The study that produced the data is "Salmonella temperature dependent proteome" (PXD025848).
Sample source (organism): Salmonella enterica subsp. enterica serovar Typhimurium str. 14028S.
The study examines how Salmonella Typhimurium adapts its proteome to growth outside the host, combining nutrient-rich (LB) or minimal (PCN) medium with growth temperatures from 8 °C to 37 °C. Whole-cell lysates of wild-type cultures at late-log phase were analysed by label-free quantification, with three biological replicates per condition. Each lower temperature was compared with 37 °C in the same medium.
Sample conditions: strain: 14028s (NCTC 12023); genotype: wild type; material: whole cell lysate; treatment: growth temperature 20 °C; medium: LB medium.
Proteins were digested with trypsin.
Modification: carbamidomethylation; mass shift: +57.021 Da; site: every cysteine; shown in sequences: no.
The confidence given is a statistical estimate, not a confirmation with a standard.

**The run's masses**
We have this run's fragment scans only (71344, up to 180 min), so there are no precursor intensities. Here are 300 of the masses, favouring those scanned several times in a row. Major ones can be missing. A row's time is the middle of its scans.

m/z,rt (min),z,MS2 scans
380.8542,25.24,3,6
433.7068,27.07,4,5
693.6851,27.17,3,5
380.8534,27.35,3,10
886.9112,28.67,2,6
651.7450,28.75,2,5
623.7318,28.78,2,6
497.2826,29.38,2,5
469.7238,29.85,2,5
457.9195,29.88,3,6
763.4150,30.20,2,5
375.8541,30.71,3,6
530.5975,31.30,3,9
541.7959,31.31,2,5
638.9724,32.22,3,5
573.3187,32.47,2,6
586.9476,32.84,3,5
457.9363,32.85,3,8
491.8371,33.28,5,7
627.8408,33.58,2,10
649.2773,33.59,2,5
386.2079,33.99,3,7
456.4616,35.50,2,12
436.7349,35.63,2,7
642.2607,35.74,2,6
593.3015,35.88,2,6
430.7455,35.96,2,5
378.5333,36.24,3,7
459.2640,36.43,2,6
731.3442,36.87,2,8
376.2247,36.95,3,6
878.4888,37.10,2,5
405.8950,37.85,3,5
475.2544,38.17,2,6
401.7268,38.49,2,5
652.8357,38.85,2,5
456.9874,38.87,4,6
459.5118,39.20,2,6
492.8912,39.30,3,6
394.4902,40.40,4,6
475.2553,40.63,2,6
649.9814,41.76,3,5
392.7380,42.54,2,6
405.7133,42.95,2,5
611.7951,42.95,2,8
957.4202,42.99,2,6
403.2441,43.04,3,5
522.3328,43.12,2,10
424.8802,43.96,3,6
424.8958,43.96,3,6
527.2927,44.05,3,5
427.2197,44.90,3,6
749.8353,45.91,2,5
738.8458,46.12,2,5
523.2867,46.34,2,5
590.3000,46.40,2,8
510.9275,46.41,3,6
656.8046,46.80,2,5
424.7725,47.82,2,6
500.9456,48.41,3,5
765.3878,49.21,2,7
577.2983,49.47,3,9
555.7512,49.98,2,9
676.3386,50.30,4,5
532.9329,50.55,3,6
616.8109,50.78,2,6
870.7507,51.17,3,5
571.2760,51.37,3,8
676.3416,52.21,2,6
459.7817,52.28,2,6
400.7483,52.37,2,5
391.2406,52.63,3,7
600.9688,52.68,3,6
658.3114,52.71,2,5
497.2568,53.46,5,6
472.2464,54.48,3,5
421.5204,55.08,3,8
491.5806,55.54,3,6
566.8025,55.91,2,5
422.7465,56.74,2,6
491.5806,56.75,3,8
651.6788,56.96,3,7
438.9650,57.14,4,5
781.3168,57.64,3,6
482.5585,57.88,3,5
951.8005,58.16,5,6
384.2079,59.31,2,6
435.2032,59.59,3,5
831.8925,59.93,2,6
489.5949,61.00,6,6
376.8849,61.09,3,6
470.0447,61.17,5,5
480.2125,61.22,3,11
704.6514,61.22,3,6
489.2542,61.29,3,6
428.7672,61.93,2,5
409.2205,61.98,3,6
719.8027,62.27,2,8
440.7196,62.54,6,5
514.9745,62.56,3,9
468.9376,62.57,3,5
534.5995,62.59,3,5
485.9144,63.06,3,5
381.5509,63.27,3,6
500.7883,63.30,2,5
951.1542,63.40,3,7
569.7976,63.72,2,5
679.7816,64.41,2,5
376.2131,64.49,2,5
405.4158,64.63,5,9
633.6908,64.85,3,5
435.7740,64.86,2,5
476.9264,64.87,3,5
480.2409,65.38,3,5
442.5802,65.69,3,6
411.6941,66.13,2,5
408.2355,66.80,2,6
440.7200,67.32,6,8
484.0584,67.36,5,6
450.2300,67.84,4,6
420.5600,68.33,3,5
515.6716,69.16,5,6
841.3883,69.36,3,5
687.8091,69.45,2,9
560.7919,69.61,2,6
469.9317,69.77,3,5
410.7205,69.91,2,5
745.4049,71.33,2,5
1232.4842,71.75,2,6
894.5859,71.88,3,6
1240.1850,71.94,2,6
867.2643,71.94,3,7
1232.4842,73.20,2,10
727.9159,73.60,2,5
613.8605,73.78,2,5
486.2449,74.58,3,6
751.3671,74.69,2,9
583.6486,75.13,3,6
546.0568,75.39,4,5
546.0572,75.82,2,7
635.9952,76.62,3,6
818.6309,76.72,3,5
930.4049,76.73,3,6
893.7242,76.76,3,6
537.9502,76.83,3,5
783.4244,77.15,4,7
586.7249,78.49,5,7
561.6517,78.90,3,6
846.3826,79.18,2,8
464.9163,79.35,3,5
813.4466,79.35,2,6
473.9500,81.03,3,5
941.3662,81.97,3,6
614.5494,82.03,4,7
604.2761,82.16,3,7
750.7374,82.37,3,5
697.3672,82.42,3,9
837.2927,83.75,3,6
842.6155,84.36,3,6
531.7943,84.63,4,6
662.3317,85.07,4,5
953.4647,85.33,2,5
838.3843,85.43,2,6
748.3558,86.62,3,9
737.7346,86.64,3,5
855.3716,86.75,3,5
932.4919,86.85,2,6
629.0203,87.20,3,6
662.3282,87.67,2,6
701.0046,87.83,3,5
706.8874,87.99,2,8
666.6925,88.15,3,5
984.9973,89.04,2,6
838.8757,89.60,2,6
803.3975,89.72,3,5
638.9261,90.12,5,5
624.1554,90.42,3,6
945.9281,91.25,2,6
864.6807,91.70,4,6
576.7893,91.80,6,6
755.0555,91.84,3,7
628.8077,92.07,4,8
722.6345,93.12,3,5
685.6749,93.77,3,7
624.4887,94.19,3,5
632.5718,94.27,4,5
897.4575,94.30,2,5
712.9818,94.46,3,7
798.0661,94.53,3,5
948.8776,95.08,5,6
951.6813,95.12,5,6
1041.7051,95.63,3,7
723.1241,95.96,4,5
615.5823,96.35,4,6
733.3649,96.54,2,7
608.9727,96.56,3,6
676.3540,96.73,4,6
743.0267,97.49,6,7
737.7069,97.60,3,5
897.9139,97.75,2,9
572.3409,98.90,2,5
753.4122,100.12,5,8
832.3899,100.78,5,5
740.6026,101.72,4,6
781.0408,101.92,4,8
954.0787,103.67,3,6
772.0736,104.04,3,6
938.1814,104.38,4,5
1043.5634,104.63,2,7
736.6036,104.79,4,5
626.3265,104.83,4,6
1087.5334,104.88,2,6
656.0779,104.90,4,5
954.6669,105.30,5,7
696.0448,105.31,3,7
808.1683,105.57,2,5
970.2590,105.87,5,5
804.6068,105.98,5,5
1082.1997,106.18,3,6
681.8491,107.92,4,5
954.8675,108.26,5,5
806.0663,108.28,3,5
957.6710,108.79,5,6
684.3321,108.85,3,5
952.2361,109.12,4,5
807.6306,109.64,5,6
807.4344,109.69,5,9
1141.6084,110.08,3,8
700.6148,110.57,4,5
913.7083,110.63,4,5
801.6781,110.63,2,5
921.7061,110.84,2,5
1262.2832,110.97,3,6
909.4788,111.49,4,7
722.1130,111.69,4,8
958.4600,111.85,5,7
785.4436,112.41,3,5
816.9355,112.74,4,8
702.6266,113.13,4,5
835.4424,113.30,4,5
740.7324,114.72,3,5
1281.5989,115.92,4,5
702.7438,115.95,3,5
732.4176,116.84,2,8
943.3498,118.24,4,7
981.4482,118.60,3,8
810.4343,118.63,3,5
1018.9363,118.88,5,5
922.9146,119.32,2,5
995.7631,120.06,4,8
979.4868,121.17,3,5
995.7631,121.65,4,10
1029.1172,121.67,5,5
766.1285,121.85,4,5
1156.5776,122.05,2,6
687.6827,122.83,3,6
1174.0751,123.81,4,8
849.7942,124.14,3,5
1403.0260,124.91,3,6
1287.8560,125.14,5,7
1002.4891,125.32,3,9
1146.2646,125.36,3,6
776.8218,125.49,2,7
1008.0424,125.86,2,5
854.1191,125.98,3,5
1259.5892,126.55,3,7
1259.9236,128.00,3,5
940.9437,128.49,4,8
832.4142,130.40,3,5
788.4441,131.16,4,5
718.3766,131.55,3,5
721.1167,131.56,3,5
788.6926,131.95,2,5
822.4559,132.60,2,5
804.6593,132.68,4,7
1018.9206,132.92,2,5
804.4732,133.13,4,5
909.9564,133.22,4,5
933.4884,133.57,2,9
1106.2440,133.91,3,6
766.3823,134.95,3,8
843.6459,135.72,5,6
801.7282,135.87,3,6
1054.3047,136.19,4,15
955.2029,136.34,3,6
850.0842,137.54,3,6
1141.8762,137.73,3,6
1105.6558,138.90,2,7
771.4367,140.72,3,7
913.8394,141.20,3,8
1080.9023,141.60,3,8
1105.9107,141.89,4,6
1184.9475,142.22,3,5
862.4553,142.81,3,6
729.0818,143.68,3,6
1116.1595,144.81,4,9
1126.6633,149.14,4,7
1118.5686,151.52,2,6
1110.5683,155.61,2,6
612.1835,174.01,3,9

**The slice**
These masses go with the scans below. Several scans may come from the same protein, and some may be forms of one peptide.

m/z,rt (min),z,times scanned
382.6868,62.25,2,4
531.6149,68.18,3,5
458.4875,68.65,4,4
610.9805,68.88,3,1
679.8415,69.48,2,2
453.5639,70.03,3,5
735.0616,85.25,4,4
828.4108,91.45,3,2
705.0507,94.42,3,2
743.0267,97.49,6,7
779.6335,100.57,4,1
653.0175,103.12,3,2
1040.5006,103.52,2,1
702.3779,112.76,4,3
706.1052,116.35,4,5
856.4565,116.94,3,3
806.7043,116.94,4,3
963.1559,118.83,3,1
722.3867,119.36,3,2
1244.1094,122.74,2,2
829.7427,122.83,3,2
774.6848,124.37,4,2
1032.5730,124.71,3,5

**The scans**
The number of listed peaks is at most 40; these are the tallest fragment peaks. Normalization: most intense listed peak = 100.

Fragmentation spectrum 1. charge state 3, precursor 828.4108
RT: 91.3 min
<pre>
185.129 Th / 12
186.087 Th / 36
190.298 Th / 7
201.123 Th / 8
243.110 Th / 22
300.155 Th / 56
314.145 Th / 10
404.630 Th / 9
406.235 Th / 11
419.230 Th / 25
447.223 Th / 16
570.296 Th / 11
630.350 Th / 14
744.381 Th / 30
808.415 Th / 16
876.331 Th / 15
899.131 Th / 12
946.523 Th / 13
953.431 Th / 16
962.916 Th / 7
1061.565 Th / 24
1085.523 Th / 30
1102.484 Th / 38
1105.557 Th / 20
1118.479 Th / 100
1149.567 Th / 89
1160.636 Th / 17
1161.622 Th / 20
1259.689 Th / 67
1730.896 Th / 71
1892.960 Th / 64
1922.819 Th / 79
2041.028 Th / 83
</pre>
First choice: NAGAEFYDQEVVVDKDQLVTSR
Confidence: 0.90
From: Intracellular proteinase (yhbO, A0A0F6B753)
What each peak is: 186.087 = b2, 201.123 = internal VT, 243.110 = b3, 314.145 = b4, 630.350 = y11^2+, 946.523 = y8, 1061.565 = y9, 1085.523 = y18^2+, 1149.567 = y20^2+, 1160.636 = y10, 1259.689 = y11, 1730.896 = y15, 2041.028 = y17
Further peaks fit a co-eluting peptide: ALDFIGGMNTSASVPHSM(ox)DESTAK/3 at m/z 828.05, with 185.129 = b2, 300.155 = b3, 447.223 = b4, 1118.479 = y10, 1922.819 = y19

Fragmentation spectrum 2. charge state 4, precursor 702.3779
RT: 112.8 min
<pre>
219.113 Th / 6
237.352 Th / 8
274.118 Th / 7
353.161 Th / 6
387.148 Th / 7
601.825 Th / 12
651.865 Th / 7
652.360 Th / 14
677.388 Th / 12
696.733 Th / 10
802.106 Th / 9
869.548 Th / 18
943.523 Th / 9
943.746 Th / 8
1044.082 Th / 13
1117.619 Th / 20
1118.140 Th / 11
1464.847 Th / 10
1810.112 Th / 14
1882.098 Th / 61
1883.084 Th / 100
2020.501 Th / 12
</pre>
First choice: SDPSWFGFPITLKETSGVNRVELVK
Confidence: 0.60
From: Lipopolysaccharide biosynthesis protein RfbH (rfbH, P26398), if the peptide is right
What each peak is: 274.118 = internal SW, 387.148 = b4, 677.388 = y18^3+, 1044.082 = y19^2+, 1117.619 = y20^2+, 1883.084 = y17

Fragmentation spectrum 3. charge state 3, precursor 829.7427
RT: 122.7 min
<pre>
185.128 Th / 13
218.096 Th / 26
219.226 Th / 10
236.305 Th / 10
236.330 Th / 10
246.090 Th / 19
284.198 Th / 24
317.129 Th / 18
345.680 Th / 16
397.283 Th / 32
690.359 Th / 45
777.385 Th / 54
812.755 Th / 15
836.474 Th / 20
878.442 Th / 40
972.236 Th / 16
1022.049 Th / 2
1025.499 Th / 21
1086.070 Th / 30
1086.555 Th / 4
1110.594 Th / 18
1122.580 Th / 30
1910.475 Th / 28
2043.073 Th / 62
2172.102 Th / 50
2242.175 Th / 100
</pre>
First choice: IAVLITDEFEDSEFTSPAAEFR
Confidence: 0.90
From: Intracellular proteinase (yhbO, A0A0F6B753)
What each peak is: 185.128 = b2, 284.198 = b3, 345.680 = y6^2+, 397.283 = b4, 690.359 = y6, 777.385 = y7, 878.442 = y8, 1025.499 = y9

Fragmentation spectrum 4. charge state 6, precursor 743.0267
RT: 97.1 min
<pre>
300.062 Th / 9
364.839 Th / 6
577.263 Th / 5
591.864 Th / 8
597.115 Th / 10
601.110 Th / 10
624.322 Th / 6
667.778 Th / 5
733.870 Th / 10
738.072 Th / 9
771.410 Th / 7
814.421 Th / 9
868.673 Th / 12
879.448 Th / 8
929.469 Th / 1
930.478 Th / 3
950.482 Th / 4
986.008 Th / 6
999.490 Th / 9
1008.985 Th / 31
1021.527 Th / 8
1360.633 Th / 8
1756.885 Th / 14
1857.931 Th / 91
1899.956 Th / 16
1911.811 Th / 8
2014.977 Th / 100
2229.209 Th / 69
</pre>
First choice: no reliable match

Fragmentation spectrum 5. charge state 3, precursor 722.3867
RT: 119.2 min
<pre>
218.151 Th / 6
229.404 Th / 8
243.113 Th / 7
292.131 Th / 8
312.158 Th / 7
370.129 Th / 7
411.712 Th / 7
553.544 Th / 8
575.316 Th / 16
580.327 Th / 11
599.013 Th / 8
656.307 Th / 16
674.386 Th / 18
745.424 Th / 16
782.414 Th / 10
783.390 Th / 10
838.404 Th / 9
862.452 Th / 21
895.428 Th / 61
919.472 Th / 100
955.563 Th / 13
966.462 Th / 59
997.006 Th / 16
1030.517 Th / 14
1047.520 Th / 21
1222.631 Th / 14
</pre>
First choice: IGLNFSLPLYQGGMVNSQVK
Confidence: 0.90
From: Outer membrane protein TolC (tolC, A0A0F6B6W5)
What each peak is: 292.131 = internal YQ, 575.316 = y5, 674.386 = y6, 745.424 = b7, 862.452 = y8, 919.472 = y9, 955.563 = b9, 1030.517 = y10-17, 1047.520 = y10

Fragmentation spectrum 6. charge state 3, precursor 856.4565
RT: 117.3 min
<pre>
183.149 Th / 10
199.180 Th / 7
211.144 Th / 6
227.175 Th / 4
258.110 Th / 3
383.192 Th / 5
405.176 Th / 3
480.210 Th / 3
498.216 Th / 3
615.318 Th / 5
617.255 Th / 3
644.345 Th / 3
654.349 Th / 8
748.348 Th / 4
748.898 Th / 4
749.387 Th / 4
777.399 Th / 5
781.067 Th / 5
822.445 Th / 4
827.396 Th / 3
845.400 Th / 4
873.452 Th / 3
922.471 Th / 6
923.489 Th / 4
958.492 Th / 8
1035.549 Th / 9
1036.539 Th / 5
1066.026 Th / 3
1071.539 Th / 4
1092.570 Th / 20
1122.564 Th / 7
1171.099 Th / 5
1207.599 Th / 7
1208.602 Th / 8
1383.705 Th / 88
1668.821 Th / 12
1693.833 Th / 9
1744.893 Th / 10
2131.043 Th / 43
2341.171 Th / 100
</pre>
First choice: LLPLGDDVTFIPGHGPLSTLGYER
Confidence: 0.90
From: Metallo-beta-lactamase (ycbL, A0A0F6AZE7)
What each peak is: 183.149 = internal LP-28, 199.180 = a2, 211.144 = internal LP, 227.175 = b2, 383.192 = internal PLGD, 498.216 = internal PLGDD, 615.318 = y11^2+, 748.898 = y14^2+, 781.067 = y22^3+, 822.445 = y15^2+, 1035.549 = y9, 1066.026 = y20^2+, 1092.570 = y10, 1122.564 = y21^2+, 1171.099 = y22^2+, 1383.705 = y13, 1744.893 = y16, 2131.043 = y20, 2341.171 = y22

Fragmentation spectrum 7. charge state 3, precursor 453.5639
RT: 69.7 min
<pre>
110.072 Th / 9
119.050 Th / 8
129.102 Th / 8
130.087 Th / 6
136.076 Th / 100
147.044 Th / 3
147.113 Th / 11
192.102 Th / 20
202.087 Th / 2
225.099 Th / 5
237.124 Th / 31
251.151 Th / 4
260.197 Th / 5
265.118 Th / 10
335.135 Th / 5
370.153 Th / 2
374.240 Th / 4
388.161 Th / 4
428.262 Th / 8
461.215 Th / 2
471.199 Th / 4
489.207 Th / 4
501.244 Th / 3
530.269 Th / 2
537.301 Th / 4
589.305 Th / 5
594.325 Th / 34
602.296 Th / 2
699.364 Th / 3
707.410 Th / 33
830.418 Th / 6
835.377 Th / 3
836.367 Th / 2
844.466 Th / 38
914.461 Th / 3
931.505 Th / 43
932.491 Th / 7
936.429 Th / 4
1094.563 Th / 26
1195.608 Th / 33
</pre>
First choice: YTYSHLGYNLK
Confidence: 0.99
From: Lipopolysaccharide biosynthesis protein RfbH (rfbH, P26398)
What each peak is: 110.072 = Imm-H, 129.102 = y1-18, 130.087 = y1-17, 136.076 = Imm-Y, 147.113 = y1, 225.099 = internal SH, 237.124 = a2, 251.151 = internal HL, 260.197 = y2, 265.118 = b2, 335.135 = internal GYN, 370.153 = internal YSH-18, 374.240 = y3, 388.161 = internal YSH, 489.207 = internal TYSH, 501.244 = internal YSHL, 537.301 = y4, 589.305 = y10-18^2+, 594.325 = y5, 707.410 = y6, 844.466 = y7, 931.505 = y8, 1094.563 = y9, 1195.608 = y10

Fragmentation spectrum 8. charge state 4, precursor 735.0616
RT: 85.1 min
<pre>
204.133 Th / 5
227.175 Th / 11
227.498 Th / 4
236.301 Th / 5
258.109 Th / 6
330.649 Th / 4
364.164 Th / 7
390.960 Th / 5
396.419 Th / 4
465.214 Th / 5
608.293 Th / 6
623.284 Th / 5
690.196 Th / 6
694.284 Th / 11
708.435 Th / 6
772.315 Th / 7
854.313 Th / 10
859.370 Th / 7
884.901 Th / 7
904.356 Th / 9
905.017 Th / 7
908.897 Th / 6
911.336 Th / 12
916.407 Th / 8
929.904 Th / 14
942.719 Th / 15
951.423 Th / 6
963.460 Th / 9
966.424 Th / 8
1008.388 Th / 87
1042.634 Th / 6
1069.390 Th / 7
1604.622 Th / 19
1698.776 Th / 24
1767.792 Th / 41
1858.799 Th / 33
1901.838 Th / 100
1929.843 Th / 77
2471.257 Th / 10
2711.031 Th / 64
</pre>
First choice: IIESFRDWGRDCYCAPGCDNTCGK
Confidence: 0.90
From: Lipopolysaccharide biosynthesis protein RfbH (rfbH, P26398)
What each peak is: 204.133 = y2, 227.175 = b2, 364.164 = y3, 465.214 = y4, 694.284 = y6, 854.313 = y7, 904.356 = y22^3+, 911.336 = y8, 929.904 = b14^2+, 1008.388 = y9, 1698.776 = b13, 1858.799 = b14, 1901.838 = a15, 1929.843 = b15, 2711.031 = y22

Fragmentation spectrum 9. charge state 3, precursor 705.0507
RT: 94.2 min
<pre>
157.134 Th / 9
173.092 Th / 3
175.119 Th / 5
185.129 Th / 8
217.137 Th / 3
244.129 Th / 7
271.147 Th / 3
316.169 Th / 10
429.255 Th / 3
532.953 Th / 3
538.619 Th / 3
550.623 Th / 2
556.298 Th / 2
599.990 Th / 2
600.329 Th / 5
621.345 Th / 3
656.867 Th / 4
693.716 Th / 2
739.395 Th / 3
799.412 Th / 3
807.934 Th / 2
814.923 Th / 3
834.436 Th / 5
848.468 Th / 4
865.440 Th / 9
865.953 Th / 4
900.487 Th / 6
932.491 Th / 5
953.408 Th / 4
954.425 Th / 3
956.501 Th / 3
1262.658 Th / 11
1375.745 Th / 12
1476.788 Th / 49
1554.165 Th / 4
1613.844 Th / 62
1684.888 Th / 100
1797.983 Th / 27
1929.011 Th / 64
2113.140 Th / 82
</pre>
First choice: AIMIAHTLGNAFNLSEVRR
Confidence: 0.90
From: Lipopolysaccharide biosynthesis protein RfbH (rfbH, P26398)
What each peak is: 157.134 = a2, 175.119 = y1, 185.129 = b2, 316.169 = b3, 429.255 = b4, 834.436 = y15-17^2+, 956.501 = y17-17^2+, 1262.658 = y11, 1375.745 = y12, 1476.788 = y13, 1613.844 = y14, 1684.888 = y15, 1797.983 = y16, 1929.011 = y17, 2113.140 = prec

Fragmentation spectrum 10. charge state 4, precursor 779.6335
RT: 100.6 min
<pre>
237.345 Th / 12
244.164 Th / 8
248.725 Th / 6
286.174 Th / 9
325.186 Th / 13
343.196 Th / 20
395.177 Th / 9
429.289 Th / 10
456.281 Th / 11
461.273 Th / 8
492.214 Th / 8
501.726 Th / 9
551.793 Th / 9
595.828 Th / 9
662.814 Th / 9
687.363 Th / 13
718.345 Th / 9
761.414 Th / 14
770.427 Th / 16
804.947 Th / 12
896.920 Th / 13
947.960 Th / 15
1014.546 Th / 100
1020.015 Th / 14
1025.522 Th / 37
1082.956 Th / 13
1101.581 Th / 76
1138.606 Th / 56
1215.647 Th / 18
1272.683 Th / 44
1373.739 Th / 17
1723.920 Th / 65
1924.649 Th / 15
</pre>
First choice: ASPEHQPEAMNAEDPLFILYTSGSTGKPK
Confidence: 0.90
From: Acetyl-coenzyme A synthetase (acs, Q8ZKF6)
What each peak is: 244.164 = y2, 761.414 = y8, 804.947 = y15^2+, 1025.522 = y10, 1138.606 = y11, 1723.920 = y16

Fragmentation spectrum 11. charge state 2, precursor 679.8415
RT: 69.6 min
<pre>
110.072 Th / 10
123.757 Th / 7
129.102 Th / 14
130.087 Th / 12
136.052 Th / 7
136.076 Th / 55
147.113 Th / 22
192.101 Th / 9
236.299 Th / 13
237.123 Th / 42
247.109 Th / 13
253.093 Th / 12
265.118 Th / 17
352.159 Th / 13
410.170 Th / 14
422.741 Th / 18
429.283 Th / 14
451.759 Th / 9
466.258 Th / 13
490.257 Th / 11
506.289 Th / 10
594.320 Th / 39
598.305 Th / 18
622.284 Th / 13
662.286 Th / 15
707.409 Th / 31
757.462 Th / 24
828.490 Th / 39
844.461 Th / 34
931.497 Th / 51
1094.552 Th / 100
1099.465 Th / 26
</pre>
Same neutral mass as scan 7, at another charge and at about the same time. Shared peaks include that scan's b2, y1, y5, y6, y7, y8 and y9.
First choice: YTYSHLGYNLK
Confidence: 0.99
From: Lipopolysaccharide biosynthesis protein RfbH (rfbH, P26398)
What each peak is: 110.072 = Imm-H, 129.102 = y1-18, 130.087 = y1-17, 136.076 = Imm-Y, 147.113 = y1, 237.123 = a2, 247.109 = b2-18, 265.118 = b2, 410.170 = b3-18, 422.741 = y7^2+, 466.258 = y8^2+, 594.320 = y5, 598.305 = y10^2+, 707.409 = y6, 844.461 = y7, 931.497 = y8, 1094.552 = y9, 1099.465 = b9

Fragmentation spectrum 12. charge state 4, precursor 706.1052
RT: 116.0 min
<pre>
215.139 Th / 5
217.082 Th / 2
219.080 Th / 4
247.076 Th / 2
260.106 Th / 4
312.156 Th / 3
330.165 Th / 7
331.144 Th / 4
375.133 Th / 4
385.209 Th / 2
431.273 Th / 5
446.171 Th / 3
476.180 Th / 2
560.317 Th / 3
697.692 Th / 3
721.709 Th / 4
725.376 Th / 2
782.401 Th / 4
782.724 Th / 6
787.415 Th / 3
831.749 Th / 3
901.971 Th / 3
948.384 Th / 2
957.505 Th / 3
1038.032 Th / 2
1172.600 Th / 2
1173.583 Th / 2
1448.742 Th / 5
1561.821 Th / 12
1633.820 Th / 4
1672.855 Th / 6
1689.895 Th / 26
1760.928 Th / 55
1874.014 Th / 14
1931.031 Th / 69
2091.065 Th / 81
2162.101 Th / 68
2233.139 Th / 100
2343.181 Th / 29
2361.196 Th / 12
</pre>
First choice: ITDMQAACGLAQLERVEEFVEQRK
Confidence: 0.99
From: Lipopolysaccharide biosynthesis protein RfbH (rfbH, P26398)
What each peak is: 215.139 = b2, 217.082 = internal TD, 219.080 = internal DM-28, 247.076 = internal DM, 260.106 = internal MQ, 312.156 = b3-18, 330.165 = b3, 331.144 = internal MQA, 375.133 = internal DMQ, 431.273 = y3, 446.171 = internal DMQA, 476.180 = internal TDMQ, 560.317 = y4, 697.692 = y17^3+, 948.384 = b9, 957.505 = y16-17^2+, 1448.742 = y11, 1561.821 = y12, 1672.855 = y13-17, 1689.895 = y13, 1760.928 = y14, 1874.014 = y15, 1931.031 = y16, 2091.065 = y17, 2162.101 = y18, 2233.139 = y19, 2343.181 = y20-18, 2361.196 = y20

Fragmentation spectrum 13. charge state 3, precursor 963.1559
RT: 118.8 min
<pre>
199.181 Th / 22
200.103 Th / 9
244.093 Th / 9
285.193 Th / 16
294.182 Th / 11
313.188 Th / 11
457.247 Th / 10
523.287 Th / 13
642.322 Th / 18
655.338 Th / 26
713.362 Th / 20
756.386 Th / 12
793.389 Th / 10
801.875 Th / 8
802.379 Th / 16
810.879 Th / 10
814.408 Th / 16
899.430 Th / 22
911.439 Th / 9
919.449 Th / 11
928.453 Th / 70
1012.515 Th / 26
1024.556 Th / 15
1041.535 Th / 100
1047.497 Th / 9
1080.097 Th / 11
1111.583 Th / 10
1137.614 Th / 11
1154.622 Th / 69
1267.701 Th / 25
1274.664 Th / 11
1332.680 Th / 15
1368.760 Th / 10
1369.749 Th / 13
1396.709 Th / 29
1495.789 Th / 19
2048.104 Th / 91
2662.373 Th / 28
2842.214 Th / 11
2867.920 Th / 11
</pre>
First choice: AAGIQDVTYQTDQQTLILNTANAYFK
Confidence: 0.99
From: Outer membrane protein TolC (tolC, A0A0F6B6W5)
What each peak is: 200.103 = b3, 244.093 = internal QD, 285.193 = a4, 294.182 = y2, 313.188 = b4, 457.247 = y3, 642.322 = y5, 655.338 = b7, 713.362 = y6, 756.386 = b8, 814.408 = y7, 911.439 = y8-17, 919.449 = b9, 928.453 = y8, 1041.535 = y9, 1047.497 = b10, 1137.614 = y10-17, 1154.622 = y10, 1267.701 = y11, 1368.760 = y12
Further peaks fit a co-eluting peptide: ILDNGTVQPLDVKVGDIVIFNDGYGVK/3 at m/z 963.52, with 523.287 = y5, 899.430 = y8, 1012.515 = y9, 1111.583 = y10, 1396.709 = y13, 2048.104 = y19, 2662.373 = y25

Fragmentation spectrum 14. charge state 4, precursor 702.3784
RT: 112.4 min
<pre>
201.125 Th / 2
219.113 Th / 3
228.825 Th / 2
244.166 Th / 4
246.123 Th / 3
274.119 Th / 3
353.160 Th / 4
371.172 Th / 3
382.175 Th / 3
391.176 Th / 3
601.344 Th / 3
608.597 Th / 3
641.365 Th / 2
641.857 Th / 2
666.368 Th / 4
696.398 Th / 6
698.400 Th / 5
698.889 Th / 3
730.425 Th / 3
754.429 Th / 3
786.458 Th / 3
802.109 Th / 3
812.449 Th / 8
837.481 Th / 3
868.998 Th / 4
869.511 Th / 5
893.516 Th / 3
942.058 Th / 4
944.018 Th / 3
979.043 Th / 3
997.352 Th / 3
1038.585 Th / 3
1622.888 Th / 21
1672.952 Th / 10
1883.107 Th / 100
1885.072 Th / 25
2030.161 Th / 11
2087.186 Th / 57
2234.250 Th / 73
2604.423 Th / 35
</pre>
First choice: SDPSWFGFPITLKETSGVNRVELVK
Confidence: 0.90
From: Lipopolysaccharide biosynthesis protein RfbH (rfbH, P26398)
What each peak is: 246.123 = internal SW-28, 274.119 = internal SW, 353.160 = internal PSW-18, 371.172 = internal PSW, 391.176 = internal WFG, 601.344 = y11^2+, 696.398 = y19^3+, 786.458 = y14^2+, 893.516 = y16^2+, 942.058 = y17^2+, 1672.952 = y15, 1883.107 = y17, 2030.161 = y18, 2087.186 = y19, 2234.250 = y20, 2604.423 = y23

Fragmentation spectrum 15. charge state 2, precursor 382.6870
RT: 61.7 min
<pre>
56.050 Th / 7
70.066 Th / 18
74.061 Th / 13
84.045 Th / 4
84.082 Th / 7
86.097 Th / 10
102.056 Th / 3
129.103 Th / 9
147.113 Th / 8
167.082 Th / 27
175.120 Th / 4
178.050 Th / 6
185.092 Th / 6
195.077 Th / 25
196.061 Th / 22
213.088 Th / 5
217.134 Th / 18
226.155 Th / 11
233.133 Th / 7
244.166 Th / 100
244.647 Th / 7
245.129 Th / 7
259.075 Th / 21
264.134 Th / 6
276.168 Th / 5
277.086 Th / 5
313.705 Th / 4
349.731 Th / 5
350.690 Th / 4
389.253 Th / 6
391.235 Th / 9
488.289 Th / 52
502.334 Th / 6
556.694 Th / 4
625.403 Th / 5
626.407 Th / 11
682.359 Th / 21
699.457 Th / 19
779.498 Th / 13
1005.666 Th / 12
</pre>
First choice: unassigned

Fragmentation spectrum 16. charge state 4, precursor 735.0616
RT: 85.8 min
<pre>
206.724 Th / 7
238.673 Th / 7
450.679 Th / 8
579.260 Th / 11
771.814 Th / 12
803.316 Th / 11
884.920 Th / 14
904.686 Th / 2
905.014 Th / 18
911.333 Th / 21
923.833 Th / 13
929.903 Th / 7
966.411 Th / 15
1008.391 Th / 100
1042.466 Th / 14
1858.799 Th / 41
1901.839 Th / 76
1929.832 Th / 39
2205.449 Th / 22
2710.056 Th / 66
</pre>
The same precursor as scan 8. The peaks in common include scan 8's b14, b14^2+, b15, y8 and y9.
First choice: IIESFRDWGRDCYCAPGCDNTCGK
Confidence: 0.60
From: Lipopolysaccharide biosynthesis protein RfbH (rfbH, P26398), if the peptide is right
What each peak is: 579.260 = y5, 911.333 = y8, 929.903 = b14^2+, 1008.391 = y9, 1042.466 = b17^2+, 1858.799 = b14, 1901.839 = a15, 1929.832 = b15

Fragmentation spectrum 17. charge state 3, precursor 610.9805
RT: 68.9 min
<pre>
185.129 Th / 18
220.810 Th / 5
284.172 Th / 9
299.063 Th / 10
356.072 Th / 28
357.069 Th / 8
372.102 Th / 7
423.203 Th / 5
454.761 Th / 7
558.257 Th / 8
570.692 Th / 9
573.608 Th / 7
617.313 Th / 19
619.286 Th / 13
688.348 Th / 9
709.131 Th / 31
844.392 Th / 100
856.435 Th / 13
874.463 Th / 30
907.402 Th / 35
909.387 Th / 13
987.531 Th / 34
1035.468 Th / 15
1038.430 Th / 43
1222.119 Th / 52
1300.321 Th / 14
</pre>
First choice: RFGQQLGSLPQGYDHK
Confidence: 0.90
From: Lipopolysaccharide biosynthesis protein RfbH (rfbH, P26398)
What each peak is: 284.172 = y2, 617.313 = b5, 619.286 = y5, 844.392 = y7, 856.435 = b8-18, 874.463 = b8, 987.531 = b9

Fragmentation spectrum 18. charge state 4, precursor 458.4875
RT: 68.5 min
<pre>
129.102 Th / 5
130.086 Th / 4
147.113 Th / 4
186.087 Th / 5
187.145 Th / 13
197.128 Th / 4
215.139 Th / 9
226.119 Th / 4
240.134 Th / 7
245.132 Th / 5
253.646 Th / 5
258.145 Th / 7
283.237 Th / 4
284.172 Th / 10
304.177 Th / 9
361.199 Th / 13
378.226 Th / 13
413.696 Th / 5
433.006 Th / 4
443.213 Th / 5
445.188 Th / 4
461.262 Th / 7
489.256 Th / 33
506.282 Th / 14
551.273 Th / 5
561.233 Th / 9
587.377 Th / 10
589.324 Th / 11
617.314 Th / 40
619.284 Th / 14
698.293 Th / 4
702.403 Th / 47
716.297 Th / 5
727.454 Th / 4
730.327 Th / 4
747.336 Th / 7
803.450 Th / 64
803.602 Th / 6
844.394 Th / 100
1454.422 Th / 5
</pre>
Same neutral mass as scan 17, in a different charge state and at about the same time. Recurring here: that scan's b5, y2, y5 and y7.
First choice: RFGQQLGSLPQGYDHK
Confidence: 0.99
From: Lipopolysaccharide biosynthesis protein RfbH (rfbH, P26398)
What each peak is: 129.102 = y1-18, 130.086 = y1-17, 147.113 = y1, 186.087 = internal GQ, 226.119 = internal PQ, 240.134 = internal LGS-18, 245.132 = b4^2+, 258.145 = internal LGS, 284.172 = y2, 304.177 = b2, 361.199 = b3, 413.696 = y7-18^2+, 461.262 = a4, 489.256 = b4, 551.273 = y10^2+, 561.233 = internal PQGYD, 589.324 = a5, 617.314 = b5, 619.284 = y5, 698.293 = internal PQGYDH, 747.336 = y6, 844.394 = y7

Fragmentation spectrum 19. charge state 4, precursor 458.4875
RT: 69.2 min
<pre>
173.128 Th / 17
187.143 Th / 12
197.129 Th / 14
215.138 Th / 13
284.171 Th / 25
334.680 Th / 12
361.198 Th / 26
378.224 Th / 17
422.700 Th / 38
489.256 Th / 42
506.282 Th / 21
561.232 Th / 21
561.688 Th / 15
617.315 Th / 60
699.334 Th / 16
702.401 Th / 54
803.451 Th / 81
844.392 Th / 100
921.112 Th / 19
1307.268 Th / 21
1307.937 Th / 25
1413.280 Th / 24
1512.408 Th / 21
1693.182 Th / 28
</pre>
The same precursor as scan 18. The peaks in common include scan 18's b3, b4, b5, y2 and y7.
First choice: RFGQQLGSLPQGYDHK
Confidence: 0.90
From: Lipopolysaccharide biosynthesis protein RfbH (rfbH, P26398)
What each peak is: 284.171 = y2, 361.198 = b3, 422.700 = y7^2+, 489.256 = b4, 561.232 = internal PQGYD, 617.315 = b5, 844.392 = y7

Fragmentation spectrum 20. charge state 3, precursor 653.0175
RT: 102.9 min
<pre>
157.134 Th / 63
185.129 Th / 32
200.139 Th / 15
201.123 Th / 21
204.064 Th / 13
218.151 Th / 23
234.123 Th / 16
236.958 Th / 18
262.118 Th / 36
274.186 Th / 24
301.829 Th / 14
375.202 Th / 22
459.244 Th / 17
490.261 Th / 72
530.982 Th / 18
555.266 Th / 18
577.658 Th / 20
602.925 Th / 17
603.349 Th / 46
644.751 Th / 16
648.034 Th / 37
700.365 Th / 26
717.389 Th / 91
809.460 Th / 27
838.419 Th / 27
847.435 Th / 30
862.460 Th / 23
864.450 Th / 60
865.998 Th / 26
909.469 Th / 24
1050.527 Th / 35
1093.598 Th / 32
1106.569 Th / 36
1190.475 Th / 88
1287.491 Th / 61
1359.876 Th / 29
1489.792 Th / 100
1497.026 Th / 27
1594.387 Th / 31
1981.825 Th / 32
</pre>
First choice: AIMIAHTLGNAFNLSEVR
Confidence: 0.90
From: Lipopolysaccharide biosynthesis protein RfbH (rfbH, P26398)
What each peak is: 157.134 = a2, 185.129 = b2, 274.186 = y2, 375.202 = internal FNL, 459.244 = y8-18^2+, 490.261 = y4, 603.349 = y5, 700.365 = y6-17, 717.389 = y6, 847.435 = y7-17, 864.450 = y7, 1093.598 = b11, 1106.569 = y10

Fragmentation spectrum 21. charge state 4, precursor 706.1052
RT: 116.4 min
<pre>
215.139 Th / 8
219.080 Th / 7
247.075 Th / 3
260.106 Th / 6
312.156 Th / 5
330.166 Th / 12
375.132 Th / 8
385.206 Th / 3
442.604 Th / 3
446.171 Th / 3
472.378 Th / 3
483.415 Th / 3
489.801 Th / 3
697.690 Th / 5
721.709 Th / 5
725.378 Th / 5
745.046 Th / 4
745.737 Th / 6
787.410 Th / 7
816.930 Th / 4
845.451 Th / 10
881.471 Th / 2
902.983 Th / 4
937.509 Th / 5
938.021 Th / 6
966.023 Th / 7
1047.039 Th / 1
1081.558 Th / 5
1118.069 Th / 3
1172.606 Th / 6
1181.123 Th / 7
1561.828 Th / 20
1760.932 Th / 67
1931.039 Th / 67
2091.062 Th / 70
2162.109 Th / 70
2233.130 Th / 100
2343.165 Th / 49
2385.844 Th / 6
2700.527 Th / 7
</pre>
The same precursor as scan 12 and at about the same time. The peaks in common include that scan's b3, y12, y14, y16, y17, y17^3+, y18 and y19.
First choice: ITDMQAACGLAQLERVEEFVEQRK
Confidence: 0.90
From: Lipopolysaccharide biosynthesis protein RfbH (rfbH, P26398)
What each peak is: 215.139 = b2, 219.080 = internal DM-28, 247.075 = internal DM, 260.106 = internal MQ, 312.156 = b3-18, 330.166 = b3, 375.132 = internal DMQ, 446.171 = internal DMQA, 697.690 = y17^3+, 745.046 = y19^3+, 845.451 = y13^2+, 937.509 = y15^2+, 966.023 = y16^2+, 1081.558 = y18^2+, 1172.606 = y20-17^2+, 1181.123 = y20^2+, 1561.828 = y12, 1760.932 = y14, 1931.039 = y16, 2091.062 = y17, 2162.109 = y18, 2233.130 = y19, 2343.165 = y20-18

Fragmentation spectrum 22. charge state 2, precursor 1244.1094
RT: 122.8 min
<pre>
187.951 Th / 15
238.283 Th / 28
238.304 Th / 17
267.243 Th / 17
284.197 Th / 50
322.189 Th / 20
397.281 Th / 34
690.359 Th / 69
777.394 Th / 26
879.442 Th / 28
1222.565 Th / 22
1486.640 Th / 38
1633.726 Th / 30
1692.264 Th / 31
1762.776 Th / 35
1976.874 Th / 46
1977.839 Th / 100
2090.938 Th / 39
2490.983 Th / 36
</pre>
Same neutral mass as scan 3, at another charge and at about the same time. Recurring here: that scan's b3, b4, y6 and y7.
First choice: IAVLITDEFEDSEFTSPAAEFR
Confidence: 0.90
From: Intracellular proteinase (yhbO, A0A0F6B753)
What each peak is: 284.197 = b3, 322.189 = y2, 397.281 = b4, 690.359 = y6, 777.394 = y7, 1977.839 = y17, 2090.938 = y18

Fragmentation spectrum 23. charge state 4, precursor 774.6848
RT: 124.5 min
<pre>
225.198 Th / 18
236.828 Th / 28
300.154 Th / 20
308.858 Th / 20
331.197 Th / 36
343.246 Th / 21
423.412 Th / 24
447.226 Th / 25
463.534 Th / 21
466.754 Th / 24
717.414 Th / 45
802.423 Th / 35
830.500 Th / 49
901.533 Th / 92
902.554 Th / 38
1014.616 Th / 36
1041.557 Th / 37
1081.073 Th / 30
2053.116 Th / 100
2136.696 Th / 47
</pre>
First choice: LGEFIGVPHVLTTTSGSSANLLALTALTSPK
Confidence: 0.60
From: Lipopolysaccharide biosynthesis protein RfbH (rfbH, P26398), if the peptide is right
What each peak is: 300.154 = b3, 331.197 = y3, 447.226 = b4, 466.754 = b9-18^2+, 717.414 = y7, 830.500 = y8, 901.533 = y9, 1014.616 = y10

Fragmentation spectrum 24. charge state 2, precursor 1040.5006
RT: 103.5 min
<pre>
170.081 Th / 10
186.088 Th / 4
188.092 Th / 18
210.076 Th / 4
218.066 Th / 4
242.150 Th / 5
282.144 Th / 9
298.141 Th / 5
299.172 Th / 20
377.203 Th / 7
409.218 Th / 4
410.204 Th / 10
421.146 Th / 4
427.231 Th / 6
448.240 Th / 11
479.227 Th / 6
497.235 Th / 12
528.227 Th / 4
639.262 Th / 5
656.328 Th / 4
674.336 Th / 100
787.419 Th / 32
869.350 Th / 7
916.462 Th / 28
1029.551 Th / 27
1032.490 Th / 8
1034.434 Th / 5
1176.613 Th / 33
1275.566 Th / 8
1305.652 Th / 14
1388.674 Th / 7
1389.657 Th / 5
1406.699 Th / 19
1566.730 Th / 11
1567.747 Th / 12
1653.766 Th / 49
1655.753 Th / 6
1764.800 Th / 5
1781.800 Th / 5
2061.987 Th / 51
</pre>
First choice: QGLQSCTEFLELPEATEK
Confidence: 0.99
From: Lipopolysaccharide biosynthesis protein RfbH (rfbH, P26398)
What each peak is: 186.088 = b2, 242.150 = internal LQ, 282.144 = b3-17, 298.141 = internal PEA, 299.172 = b3, 377.203 = y3, 409.218 = b4-18, 410.204 = b4-17, 427.231 = b4, 448.240 = y4, 497.235 = b5-17, 528.227 = internal PEATE, 656.328 = y6-18, 674.336 = y6, 787.419 = y7, 916.462 = y8, 1029.551 = y9, 1034.434 = b9-17, 1176.613 = y10, 1275.566 = b11-18, 1305.652 = y11, 1388.674 = b12-18, 1389.657 = b12-17, 1406.699 = y12, 1566.730 = y13, 1567.747 = y13 M+1, 1653.766 = y14, 1764.800 = y15-17, 1781.800 = y15

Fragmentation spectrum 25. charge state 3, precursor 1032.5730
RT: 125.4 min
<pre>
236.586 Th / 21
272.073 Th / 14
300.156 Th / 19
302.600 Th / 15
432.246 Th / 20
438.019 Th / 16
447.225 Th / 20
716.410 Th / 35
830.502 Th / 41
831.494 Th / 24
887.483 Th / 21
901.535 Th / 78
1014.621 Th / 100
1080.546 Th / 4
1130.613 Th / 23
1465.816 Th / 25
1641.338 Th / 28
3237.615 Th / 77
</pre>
First choice: LGEFIGVPHVLTTTSGSSANLLALTALTSPK
Confidence: 0.90
From: Lipopolysaccharide biosynthesis protein RfbH (rfbH, P26398)
What each peak is: 300.156 = b3, 432.246 = y4, 447.225 = b4, 830.502 = y8, 901.535 = y9, 1014.621 = y10, 1465.816 = b14

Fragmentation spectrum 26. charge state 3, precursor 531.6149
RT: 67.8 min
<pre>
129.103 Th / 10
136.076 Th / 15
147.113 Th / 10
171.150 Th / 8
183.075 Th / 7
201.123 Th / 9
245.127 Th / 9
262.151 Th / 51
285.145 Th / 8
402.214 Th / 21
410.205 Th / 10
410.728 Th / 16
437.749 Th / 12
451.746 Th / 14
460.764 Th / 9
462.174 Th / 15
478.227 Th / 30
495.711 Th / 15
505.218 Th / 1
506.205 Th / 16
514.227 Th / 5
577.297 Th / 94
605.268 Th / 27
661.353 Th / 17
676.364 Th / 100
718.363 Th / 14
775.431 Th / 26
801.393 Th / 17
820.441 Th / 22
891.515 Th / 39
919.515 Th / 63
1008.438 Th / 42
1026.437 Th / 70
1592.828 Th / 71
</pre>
First choice: (pyro)-QAGHEVITIEKEAGK
Confidence: 0.90
From: Intracellular proteinase (yhbO, A0A0F6B753)
What each peak is: 129.103 = y1-18, 147.113 = y1, 183.075 = b2, 410.205 = b8^2+, 506.205 = b5, 605.268 = b6, 661.353 = y6, 718.363 = b7, 801.393 = b8-18, 1592.828 = prec
Further peaks fit a co-eluting peptide: KRPFYQVVVTDSR/3 at m/z 532.30, with 262.151 = y2, 478.227 = y4, 577.297 = y5, 676.364 = y6, 775.431 = y7, 919.515 = b7

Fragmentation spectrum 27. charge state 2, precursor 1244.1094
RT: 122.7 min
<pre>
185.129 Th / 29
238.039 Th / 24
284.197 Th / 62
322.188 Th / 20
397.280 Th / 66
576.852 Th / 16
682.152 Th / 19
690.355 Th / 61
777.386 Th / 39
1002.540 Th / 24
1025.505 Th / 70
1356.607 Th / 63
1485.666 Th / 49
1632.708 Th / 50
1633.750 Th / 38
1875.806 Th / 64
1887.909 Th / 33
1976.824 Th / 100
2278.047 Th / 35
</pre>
Same precursor as scan 22 and at about the same time. Recurring here: scan 22's b3, b4, y2, y6 and y7.
First choice: IAVLITDEFEDSEFTSPAAEFR
Confidence: 0.90
From: Intracellular proteinase (yhbO, A0A0F6B753)
What each peak is: 185.129 = b2, 284.197 = b3, 322.188 = y2, 397.280 = b4, 690.355 = y6, 777.386 = y7, 1002.540 = b9, 1025.505 = y9, 1356.607 = y12, 1485.666 = y13, 1632.708 = y14

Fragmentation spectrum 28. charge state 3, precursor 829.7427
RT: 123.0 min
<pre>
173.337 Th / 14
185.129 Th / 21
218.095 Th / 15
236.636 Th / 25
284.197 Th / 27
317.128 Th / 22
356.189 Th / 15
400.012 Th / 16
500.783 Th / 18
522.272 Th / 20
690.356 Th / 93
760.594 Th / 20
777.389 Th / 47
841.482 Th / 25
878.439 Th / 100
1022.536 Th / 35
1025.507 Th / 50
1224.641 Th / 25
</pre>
Same precursor as scan 3 and at about the same time. Shared peaks include that scan's b2, b3, y6, y7, y8 and y9.
First choice: IAVLITDEFEDSEFTSPAAEFR
Confidence: 0.90
From: Intracellular proteinase (yhbO, A0A0F6B753)
What each peak is: 185.129 = b2, 284.197 = b3, 522.272 = y4, 690.356 = y6, 777.389 = y7, 878.439 = y8, 1025.507 = y9

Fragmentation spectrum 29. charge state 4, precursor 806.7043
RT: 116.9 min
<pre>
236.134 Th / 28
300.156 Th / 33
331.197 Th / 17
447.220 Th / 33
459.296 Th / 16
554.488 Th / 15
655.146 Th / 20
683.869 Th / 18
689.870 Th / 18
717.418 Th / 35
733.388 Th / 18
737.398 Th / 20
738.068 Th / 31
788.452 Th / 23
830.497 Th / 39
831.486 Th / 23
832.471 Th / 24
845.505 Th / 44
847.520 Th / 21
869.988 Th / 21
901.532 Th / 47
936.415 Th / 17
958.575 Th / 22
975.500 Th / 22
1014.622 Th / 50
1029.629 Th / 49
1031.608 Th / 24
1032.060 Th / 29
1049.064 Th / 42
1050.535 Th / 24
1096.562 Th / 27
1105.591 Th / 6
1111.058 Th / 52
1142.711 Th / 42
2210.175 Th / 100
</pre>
Relative to scan 25, the neutral mass is about 128.09 Da heavier. The peaks in common include that scan's y8, y9 and y10.
First choice: KLGEFIGVPHVLTTTSGSSANLLALTALTSPK
Confidence: 0.60
From: Lipopolysaccharide biosynthesis protein RfbH (rfbH, P26398), if the peptide is right
What each peak is: 300.156 = internal LGE, 331.197 = y3, 447.220 = internal LGEF, 717.418 = y7, 737.398 = b22^3+, 788.452 = b15-18^2+, 830.497 = y8, 901.532 = y9, 1014.622 = y10, 1049.064 = b21^2+, 1105.591 = b22^2+, 2210.175 = b22

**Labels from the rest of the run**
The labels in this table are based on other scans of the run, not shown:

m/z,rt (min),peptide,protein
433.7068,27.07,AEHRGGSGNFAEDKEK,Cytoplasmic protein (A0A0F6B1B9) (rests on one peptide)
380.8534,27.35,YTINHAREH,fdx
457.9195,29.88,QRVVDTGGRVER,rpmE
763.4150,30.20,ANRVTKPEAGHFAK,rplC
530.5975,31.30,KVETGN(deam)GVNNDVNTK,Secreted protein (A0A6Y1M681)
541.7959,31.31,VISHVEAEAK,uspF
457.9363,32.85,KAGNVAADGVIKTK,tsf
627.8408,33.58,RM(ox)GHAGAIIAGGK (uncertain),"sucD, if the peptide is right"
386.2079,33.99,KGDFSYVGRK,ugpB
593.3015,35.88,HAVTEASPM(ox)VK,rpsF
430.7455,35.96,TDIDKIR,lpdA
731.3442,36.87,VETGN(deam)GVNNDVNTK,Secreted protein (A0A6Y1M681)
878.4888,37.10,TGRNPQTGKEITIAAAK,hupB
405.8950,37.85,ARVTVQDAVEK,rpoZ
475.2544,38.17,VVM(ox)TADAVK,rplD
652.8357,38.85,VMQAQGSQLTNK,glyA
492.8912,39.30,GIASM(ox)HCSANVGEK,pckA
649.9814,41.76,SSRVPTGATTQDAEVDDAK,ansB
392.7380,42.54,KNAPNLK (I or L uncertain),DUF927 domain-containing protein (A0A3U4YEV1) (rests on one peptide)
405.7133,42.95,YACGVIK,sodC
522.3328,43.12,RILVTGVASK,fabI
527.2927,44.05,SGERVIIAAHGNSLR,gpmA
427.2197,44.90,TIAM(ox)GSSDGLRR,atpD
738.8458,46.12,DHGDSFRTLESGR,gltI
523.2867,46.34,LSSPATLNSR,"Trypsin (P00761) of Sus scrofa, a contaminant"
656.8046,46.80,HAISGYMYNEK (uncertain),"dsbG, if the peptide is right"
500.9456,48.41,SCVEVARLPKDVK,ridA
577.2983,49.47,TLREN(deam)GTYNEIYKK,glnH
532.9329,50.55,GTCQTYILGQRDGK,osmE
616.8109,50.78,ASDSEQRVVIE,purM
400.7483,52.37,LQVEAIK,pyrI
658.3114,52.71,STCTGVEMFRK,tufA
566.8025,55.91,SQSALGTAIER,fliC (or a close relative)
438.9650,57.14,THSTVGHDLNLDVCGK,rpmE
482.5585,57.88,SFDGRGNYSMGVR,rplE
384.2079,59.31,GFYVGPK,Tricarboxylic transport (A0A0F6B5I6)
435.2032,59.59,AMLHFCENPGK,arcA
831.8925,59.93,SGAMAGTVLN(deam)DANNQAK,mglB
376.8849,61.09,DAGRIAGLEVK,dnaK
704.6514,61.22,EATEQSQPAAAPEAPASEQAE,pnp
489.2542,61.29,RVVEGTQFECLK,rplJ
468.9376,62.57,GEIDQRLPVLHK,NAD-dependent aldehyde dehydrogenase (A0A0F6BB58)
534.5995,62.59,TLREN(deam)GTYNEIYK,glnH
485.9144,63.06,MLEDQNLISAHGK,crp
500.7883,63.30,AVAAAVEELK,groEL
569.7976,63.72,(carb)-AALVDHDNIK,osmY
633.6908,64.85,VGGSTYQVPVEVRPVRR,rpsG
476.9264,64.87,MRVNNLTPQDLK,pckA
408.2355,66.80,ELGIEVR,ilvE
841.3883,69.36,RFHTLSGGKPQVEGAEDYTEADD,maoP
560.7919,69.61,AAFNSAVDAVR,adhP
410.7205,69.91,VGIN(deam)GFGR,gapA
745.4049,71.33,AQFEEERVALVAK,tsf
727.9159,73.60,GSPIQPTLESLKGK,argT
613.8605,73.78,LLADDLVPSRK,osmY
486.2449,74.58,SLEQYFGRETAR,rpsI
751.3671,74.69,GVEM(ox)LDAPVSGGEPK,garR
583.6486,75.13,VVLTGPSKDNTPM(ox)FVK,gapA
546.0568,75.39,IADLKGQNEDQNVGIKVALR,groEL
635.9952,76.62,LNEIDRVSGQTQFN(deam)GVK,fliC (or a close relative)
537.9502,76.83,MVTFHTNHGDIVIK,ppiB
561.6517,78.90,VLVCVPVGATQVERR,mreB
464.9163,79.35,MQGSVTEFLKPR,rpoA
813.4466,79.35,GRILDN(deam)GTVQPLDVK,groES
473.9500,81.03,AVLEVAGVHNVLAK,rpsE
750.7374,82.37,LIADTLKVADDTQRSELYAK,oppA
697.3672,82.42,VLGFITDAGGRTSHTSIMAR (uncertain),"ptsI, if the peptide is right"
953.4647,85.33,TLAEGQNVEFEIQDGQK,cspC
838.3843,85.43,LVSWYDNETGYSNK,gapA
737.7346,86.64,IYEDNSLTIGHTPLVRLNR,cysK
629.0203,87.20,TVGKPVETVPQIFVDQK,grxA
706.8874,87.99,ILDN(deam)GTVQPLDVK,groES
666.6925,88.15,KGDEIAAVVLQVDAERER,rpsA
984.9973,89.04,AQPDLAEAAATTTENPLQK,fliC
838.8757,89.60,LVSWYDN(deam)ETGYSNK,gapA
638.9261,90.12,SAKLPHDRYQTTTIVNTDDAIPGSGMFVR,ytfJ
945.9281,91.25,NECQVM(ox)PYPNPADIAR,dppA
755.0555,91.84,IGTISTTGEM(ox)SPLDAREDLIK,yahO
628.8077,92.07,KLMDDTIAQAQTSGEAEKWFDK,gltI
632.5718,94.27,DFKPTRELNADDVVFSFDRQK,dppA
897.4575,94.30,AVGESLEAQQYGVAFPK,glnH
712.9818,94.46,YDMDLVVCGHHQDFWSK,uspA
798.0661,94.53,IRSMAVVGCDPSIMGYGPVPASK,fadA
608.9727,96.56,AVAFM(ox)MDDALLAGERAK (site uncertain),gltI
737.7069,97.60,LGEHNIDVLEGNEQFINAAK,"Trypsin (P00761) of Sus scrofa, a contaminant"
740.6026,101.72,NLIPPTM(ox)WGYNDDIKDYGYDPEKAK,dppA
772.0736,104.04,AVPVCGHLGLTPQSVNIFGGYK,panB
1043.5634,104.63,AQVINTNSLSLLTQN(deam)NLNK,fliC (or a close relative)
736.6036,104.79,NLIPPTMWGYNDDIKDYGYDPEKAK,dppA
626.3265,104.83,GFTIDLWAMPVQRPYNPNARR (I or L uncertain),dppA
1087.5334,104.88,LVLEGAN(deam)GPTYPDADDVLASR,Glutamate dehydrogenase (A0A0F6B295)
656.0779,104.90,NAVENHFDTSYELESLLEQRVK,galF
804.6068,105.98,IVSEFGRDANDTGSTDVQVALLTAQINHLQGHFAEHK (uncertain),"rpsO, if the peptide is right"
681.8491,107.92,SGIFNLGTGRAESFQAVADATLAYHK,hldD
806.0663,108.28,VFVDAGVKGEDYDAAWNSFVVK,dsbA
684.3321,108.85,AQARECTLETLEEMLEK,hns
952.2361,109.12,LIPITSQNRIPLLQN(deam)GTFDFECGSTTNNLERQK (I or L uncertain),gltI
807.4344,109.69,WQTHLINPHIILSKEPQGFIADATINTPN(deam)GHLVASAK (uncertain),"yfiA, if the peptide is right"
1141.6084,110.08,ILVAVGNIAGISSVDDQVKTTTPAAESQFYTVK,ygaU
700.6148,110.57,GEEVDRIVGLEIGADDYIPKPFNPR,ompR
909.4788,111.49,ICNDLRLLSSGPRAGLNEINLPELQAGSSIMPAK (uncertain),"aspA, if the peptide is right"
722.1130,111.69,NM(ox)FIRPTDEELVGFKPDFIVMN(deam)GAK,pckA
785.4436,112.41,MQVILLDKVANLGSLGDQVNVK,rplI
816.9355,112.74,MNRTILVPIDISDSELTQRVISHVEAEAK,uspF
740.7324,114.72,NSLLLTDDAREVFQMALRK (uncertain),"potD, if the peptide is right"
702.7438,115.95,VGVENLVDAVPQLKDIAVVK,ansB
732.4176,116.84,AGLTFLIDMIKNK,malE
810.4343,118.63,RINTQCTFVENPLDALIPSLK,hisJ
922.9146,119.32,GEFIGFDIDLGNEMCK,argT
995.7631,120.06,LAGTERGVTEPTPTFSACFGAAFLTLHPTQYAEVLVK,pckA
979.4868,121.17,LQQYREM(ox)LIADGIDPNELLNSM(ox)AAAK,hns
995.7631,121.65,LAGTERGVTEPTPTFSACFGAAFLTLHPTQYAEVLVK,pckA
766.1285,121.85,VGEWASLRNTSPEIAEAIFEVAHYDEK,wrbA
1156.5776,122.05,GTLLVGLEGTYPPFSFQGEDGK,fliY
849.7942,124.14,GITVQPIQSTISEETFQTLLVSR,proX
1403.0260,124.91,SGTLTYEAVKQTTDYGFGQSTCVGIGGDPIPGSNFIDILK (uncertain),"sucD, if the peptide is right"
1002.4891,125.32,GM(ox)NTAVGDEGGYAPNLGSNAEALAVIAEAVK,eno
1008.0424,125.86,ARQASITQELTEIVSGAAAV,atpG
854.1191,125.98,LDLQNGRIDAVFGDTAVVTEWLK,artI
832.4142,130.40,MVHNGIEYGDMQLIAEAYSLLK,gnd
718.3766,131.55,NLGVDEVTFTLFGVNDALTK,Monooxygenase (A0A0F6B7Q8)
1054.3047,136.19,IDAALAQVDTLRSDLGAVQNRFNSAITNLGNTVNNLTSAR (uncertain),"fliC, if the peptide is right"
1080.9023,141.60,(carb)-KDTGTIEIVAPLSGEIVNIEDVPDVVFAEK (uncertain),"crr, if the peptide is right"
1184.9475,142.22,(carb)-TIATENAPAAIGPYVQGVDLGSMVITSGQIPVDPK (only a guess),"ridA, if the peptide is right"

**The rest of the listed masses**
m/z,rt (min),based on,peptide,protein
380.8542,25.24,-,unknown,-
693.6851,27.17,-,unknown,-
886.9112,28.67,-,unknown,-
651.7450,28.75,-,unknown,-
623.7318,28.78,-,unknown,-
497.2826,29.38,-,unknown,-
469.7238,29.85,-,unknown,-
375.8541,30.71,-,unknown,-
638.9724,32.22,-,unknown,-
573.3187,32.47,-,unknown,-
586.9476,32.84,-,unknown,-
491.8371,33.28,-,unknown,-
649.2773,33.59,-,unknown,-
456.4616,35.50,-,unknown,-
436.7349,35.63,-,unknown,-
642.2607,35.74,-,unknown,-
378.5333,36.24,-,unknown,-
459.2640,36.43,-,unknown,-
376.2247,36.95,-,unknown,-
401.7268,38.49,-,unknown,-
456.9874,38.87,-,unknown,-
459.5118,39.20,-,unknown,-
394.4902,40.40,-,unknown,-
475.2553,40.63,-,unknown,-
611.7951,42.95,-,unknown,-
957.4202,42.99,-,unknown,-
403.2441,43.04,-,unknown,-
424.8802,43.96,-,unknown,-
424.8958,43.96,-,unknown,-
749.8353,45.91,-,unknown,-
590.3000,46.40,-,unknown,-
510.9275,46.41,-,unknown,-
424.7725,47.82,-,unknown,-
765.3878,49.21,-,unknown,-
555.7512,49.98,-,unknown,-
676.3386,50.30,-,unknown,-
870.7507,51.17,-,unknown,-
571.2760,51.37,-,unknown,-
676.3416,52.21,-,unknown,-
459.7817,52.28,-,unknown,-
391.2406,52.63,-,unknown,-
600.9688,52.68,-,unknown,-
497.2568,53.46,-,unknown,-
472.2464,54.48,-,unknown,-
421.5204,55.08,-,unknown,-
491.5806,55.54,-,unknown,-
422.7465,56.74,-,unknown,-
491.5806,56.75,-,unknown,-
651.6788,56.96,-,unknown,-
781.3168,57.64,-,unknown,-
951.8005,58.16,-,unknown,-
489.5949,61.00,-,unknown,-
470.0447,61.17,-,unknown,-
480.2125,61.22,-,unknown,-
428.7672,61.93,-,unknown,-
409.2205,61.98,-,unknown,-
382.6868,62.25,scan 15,unknown,-
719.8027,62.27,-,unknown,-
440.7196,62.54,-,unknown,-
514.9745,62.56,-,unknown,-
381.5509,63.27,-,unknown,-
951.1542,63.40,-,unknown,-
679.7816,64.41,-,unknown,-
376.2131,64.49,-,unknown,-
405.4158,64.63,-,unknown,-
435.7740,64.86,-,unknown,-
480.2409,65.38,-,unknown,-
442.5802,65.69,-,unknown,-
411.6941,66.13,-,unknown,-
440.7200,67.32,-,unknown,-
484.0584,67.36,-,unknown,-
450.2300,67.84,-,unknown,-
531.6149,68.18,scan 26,(pyro)-QAGHEVITIEKEAGK,yhbO
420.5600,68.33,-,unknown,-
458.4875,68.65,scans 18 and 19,RFGQQLGSLPQGYDHK,rfbH
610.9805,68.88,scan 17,RFGQQLGSLPQGYDHK,rfbH
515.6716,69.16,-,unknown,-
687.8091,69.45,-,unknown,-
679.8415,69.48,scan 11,YTYSHLGYNLK,rfbH
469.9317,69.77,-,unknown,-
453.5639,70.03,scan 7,YTYSHLGYNLK,rfbH
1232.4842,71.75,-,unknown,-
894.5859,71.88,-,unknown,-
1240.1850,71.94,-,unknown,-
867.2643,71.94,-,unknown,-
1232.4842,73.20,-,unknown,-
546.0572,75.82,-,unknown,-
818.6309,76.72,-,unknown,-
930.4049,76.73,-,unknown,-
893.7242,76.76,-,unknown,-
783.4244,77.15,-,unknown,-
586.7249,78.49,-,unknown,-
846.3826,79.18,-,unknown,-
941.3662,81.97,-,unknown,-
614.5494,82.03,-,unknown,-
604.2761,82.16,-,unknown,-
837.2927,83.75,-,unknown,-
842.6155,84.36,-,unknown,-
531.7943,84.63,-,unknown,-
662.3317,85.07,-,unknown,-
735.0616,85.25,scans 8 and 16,IIESFRDWGRDCYCAPGCDNTCGK,rfbH
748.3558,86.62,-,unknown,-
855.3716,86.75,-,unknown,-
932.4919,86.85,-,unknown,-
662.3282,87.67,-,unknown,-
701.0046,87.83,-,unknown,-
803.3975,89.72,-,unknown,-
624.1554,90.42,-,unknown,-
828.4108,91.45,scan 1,NAGAEFYDQEVVVDKDQLVTSR,yhbO
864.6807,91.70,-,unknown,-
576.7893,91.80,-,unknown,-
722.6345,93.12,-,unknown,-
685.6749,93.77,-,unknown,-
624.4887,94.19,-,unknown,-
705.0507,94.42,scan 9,AIMIAHTLGNAFNLSEVRR,rfbH
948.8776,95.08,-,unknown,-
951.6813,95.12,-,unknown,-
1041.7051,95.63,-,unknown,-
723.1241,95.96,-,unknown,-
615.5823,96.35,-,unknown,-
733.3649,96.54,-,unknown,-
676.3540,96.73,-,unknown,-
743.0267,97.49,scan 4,unknown,-
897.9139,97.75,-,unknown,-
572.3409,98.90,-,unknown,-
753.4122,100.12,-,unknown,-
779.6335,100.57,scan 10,ASPEHQPEAMNAEDPLFILYTSGSTGKPK,acs
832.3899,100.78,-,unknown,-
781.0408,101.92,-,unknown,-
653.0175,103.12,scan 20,AIMIAHTLGNAFNLSEVR,rfbH
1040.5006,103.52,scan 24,QGLQSCTEFLELPEATEK,rfbH
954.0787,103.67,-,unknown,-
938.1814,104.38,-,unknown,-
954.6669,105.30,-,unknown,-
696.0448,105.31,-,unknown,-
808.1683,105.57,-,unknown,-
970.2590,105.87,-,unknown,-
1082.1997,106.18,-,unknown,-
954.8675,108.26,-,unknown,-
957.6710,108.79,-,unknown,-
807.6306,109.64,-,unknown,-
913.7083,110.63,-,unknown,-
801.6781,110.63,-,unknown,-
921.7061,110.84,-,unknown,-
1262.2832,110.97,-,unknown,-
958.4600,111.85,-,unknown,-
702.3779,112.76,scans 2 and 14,SDPSWFGFPITLKETSGVNRVELVK,rfbH
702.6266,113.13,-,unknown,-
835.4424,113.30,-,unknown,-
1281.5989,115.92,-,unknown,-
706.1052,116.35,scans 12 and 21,ITDMQAACGLAQLERVEEFVEQRK,rfbH
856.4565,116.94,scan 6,LLPLGDDVTFIPGHGPLSTLGYER,ycbL
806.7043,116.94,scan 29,KLGEFIGVPHVLTTTSGSSANLLALTALTSPK (uncertain),"rfbH, if the peptide is right"
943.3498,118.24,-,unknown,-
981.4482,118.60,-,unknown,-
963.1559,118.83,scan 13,AAGIQDVTYQTDQQTLILNTANAYFK,tolC
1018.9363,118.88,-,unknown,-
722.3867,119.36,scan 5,IGLNFSLPLYQGGMVNSQVK,tolC
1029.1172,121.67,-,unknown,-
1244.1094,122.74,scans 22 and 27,IAVLITDEFEDSEFTSPAAEFR,yhbO
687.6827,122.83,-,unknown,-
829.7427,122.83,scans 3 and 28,IAVLITDEFEDSEFTSPAAEFR,yhbO
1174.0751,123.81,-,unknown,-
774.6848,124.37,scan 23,LGEFIGVPHVLTTTSGSSANLLALTALTSPK (uncertain),"rfbH, if the peptide is right"
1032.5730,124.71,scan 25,LGEFIGVPHVLTTTSGSSANLLALTALTSPK,rfbH
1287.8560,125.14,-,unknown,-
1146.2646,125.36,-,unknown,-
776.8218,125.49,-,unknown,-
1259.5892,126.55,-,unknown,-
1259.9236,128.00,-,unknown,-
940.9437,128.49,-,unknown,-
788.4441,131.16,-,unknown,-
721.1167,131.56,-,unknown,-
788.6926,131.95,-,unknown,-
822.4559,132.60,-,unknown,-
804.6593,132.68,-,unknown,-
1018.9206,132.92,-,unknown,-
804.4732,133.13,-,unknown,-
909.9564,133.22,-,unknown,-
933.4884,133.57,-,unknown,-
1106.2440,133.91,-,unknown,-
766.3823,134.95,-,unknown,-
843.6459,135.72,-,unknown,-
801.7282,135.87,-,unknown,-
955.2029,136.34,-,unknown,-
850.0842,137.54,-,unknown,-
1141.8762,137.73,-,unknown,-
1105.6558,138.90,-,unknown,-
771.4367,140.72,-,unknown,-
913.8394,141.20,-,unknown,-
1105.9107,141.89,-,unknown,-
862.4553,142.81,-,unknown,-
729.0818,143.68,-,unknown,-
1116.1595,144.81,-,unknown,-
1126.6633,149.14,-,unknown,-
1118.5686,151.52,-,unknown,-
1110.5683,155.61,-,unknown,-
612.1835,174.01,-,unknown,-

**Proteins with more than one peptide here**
- Scans 1, 3, 22, 26, 27 and 28: 3 peptides of Intracellular proteinase (yhbO, A0A0F6B753). These scans cover residues 5-41 and 133-154 of its 172 residues.
- Scans 5 and 13: 2 peptides of Outer membrane protein TolC (tolC, A0A0F6B6W5). These scans cover residues 112-137 and 303-322 of its 489 residues.
- Scans 7, 8, 9, 11, 12, 14, 17, 18, 19, 20, 21, 24 and 25: 9 peptides of Lipopolysaccharide biosynthesis protein RfbH (rfbH, P26398). These scans cover residues 71-101, 161-179, 240-314 and 322-364 of its 437 residues. Scans 2, 16, 23 and 29 may belong here too.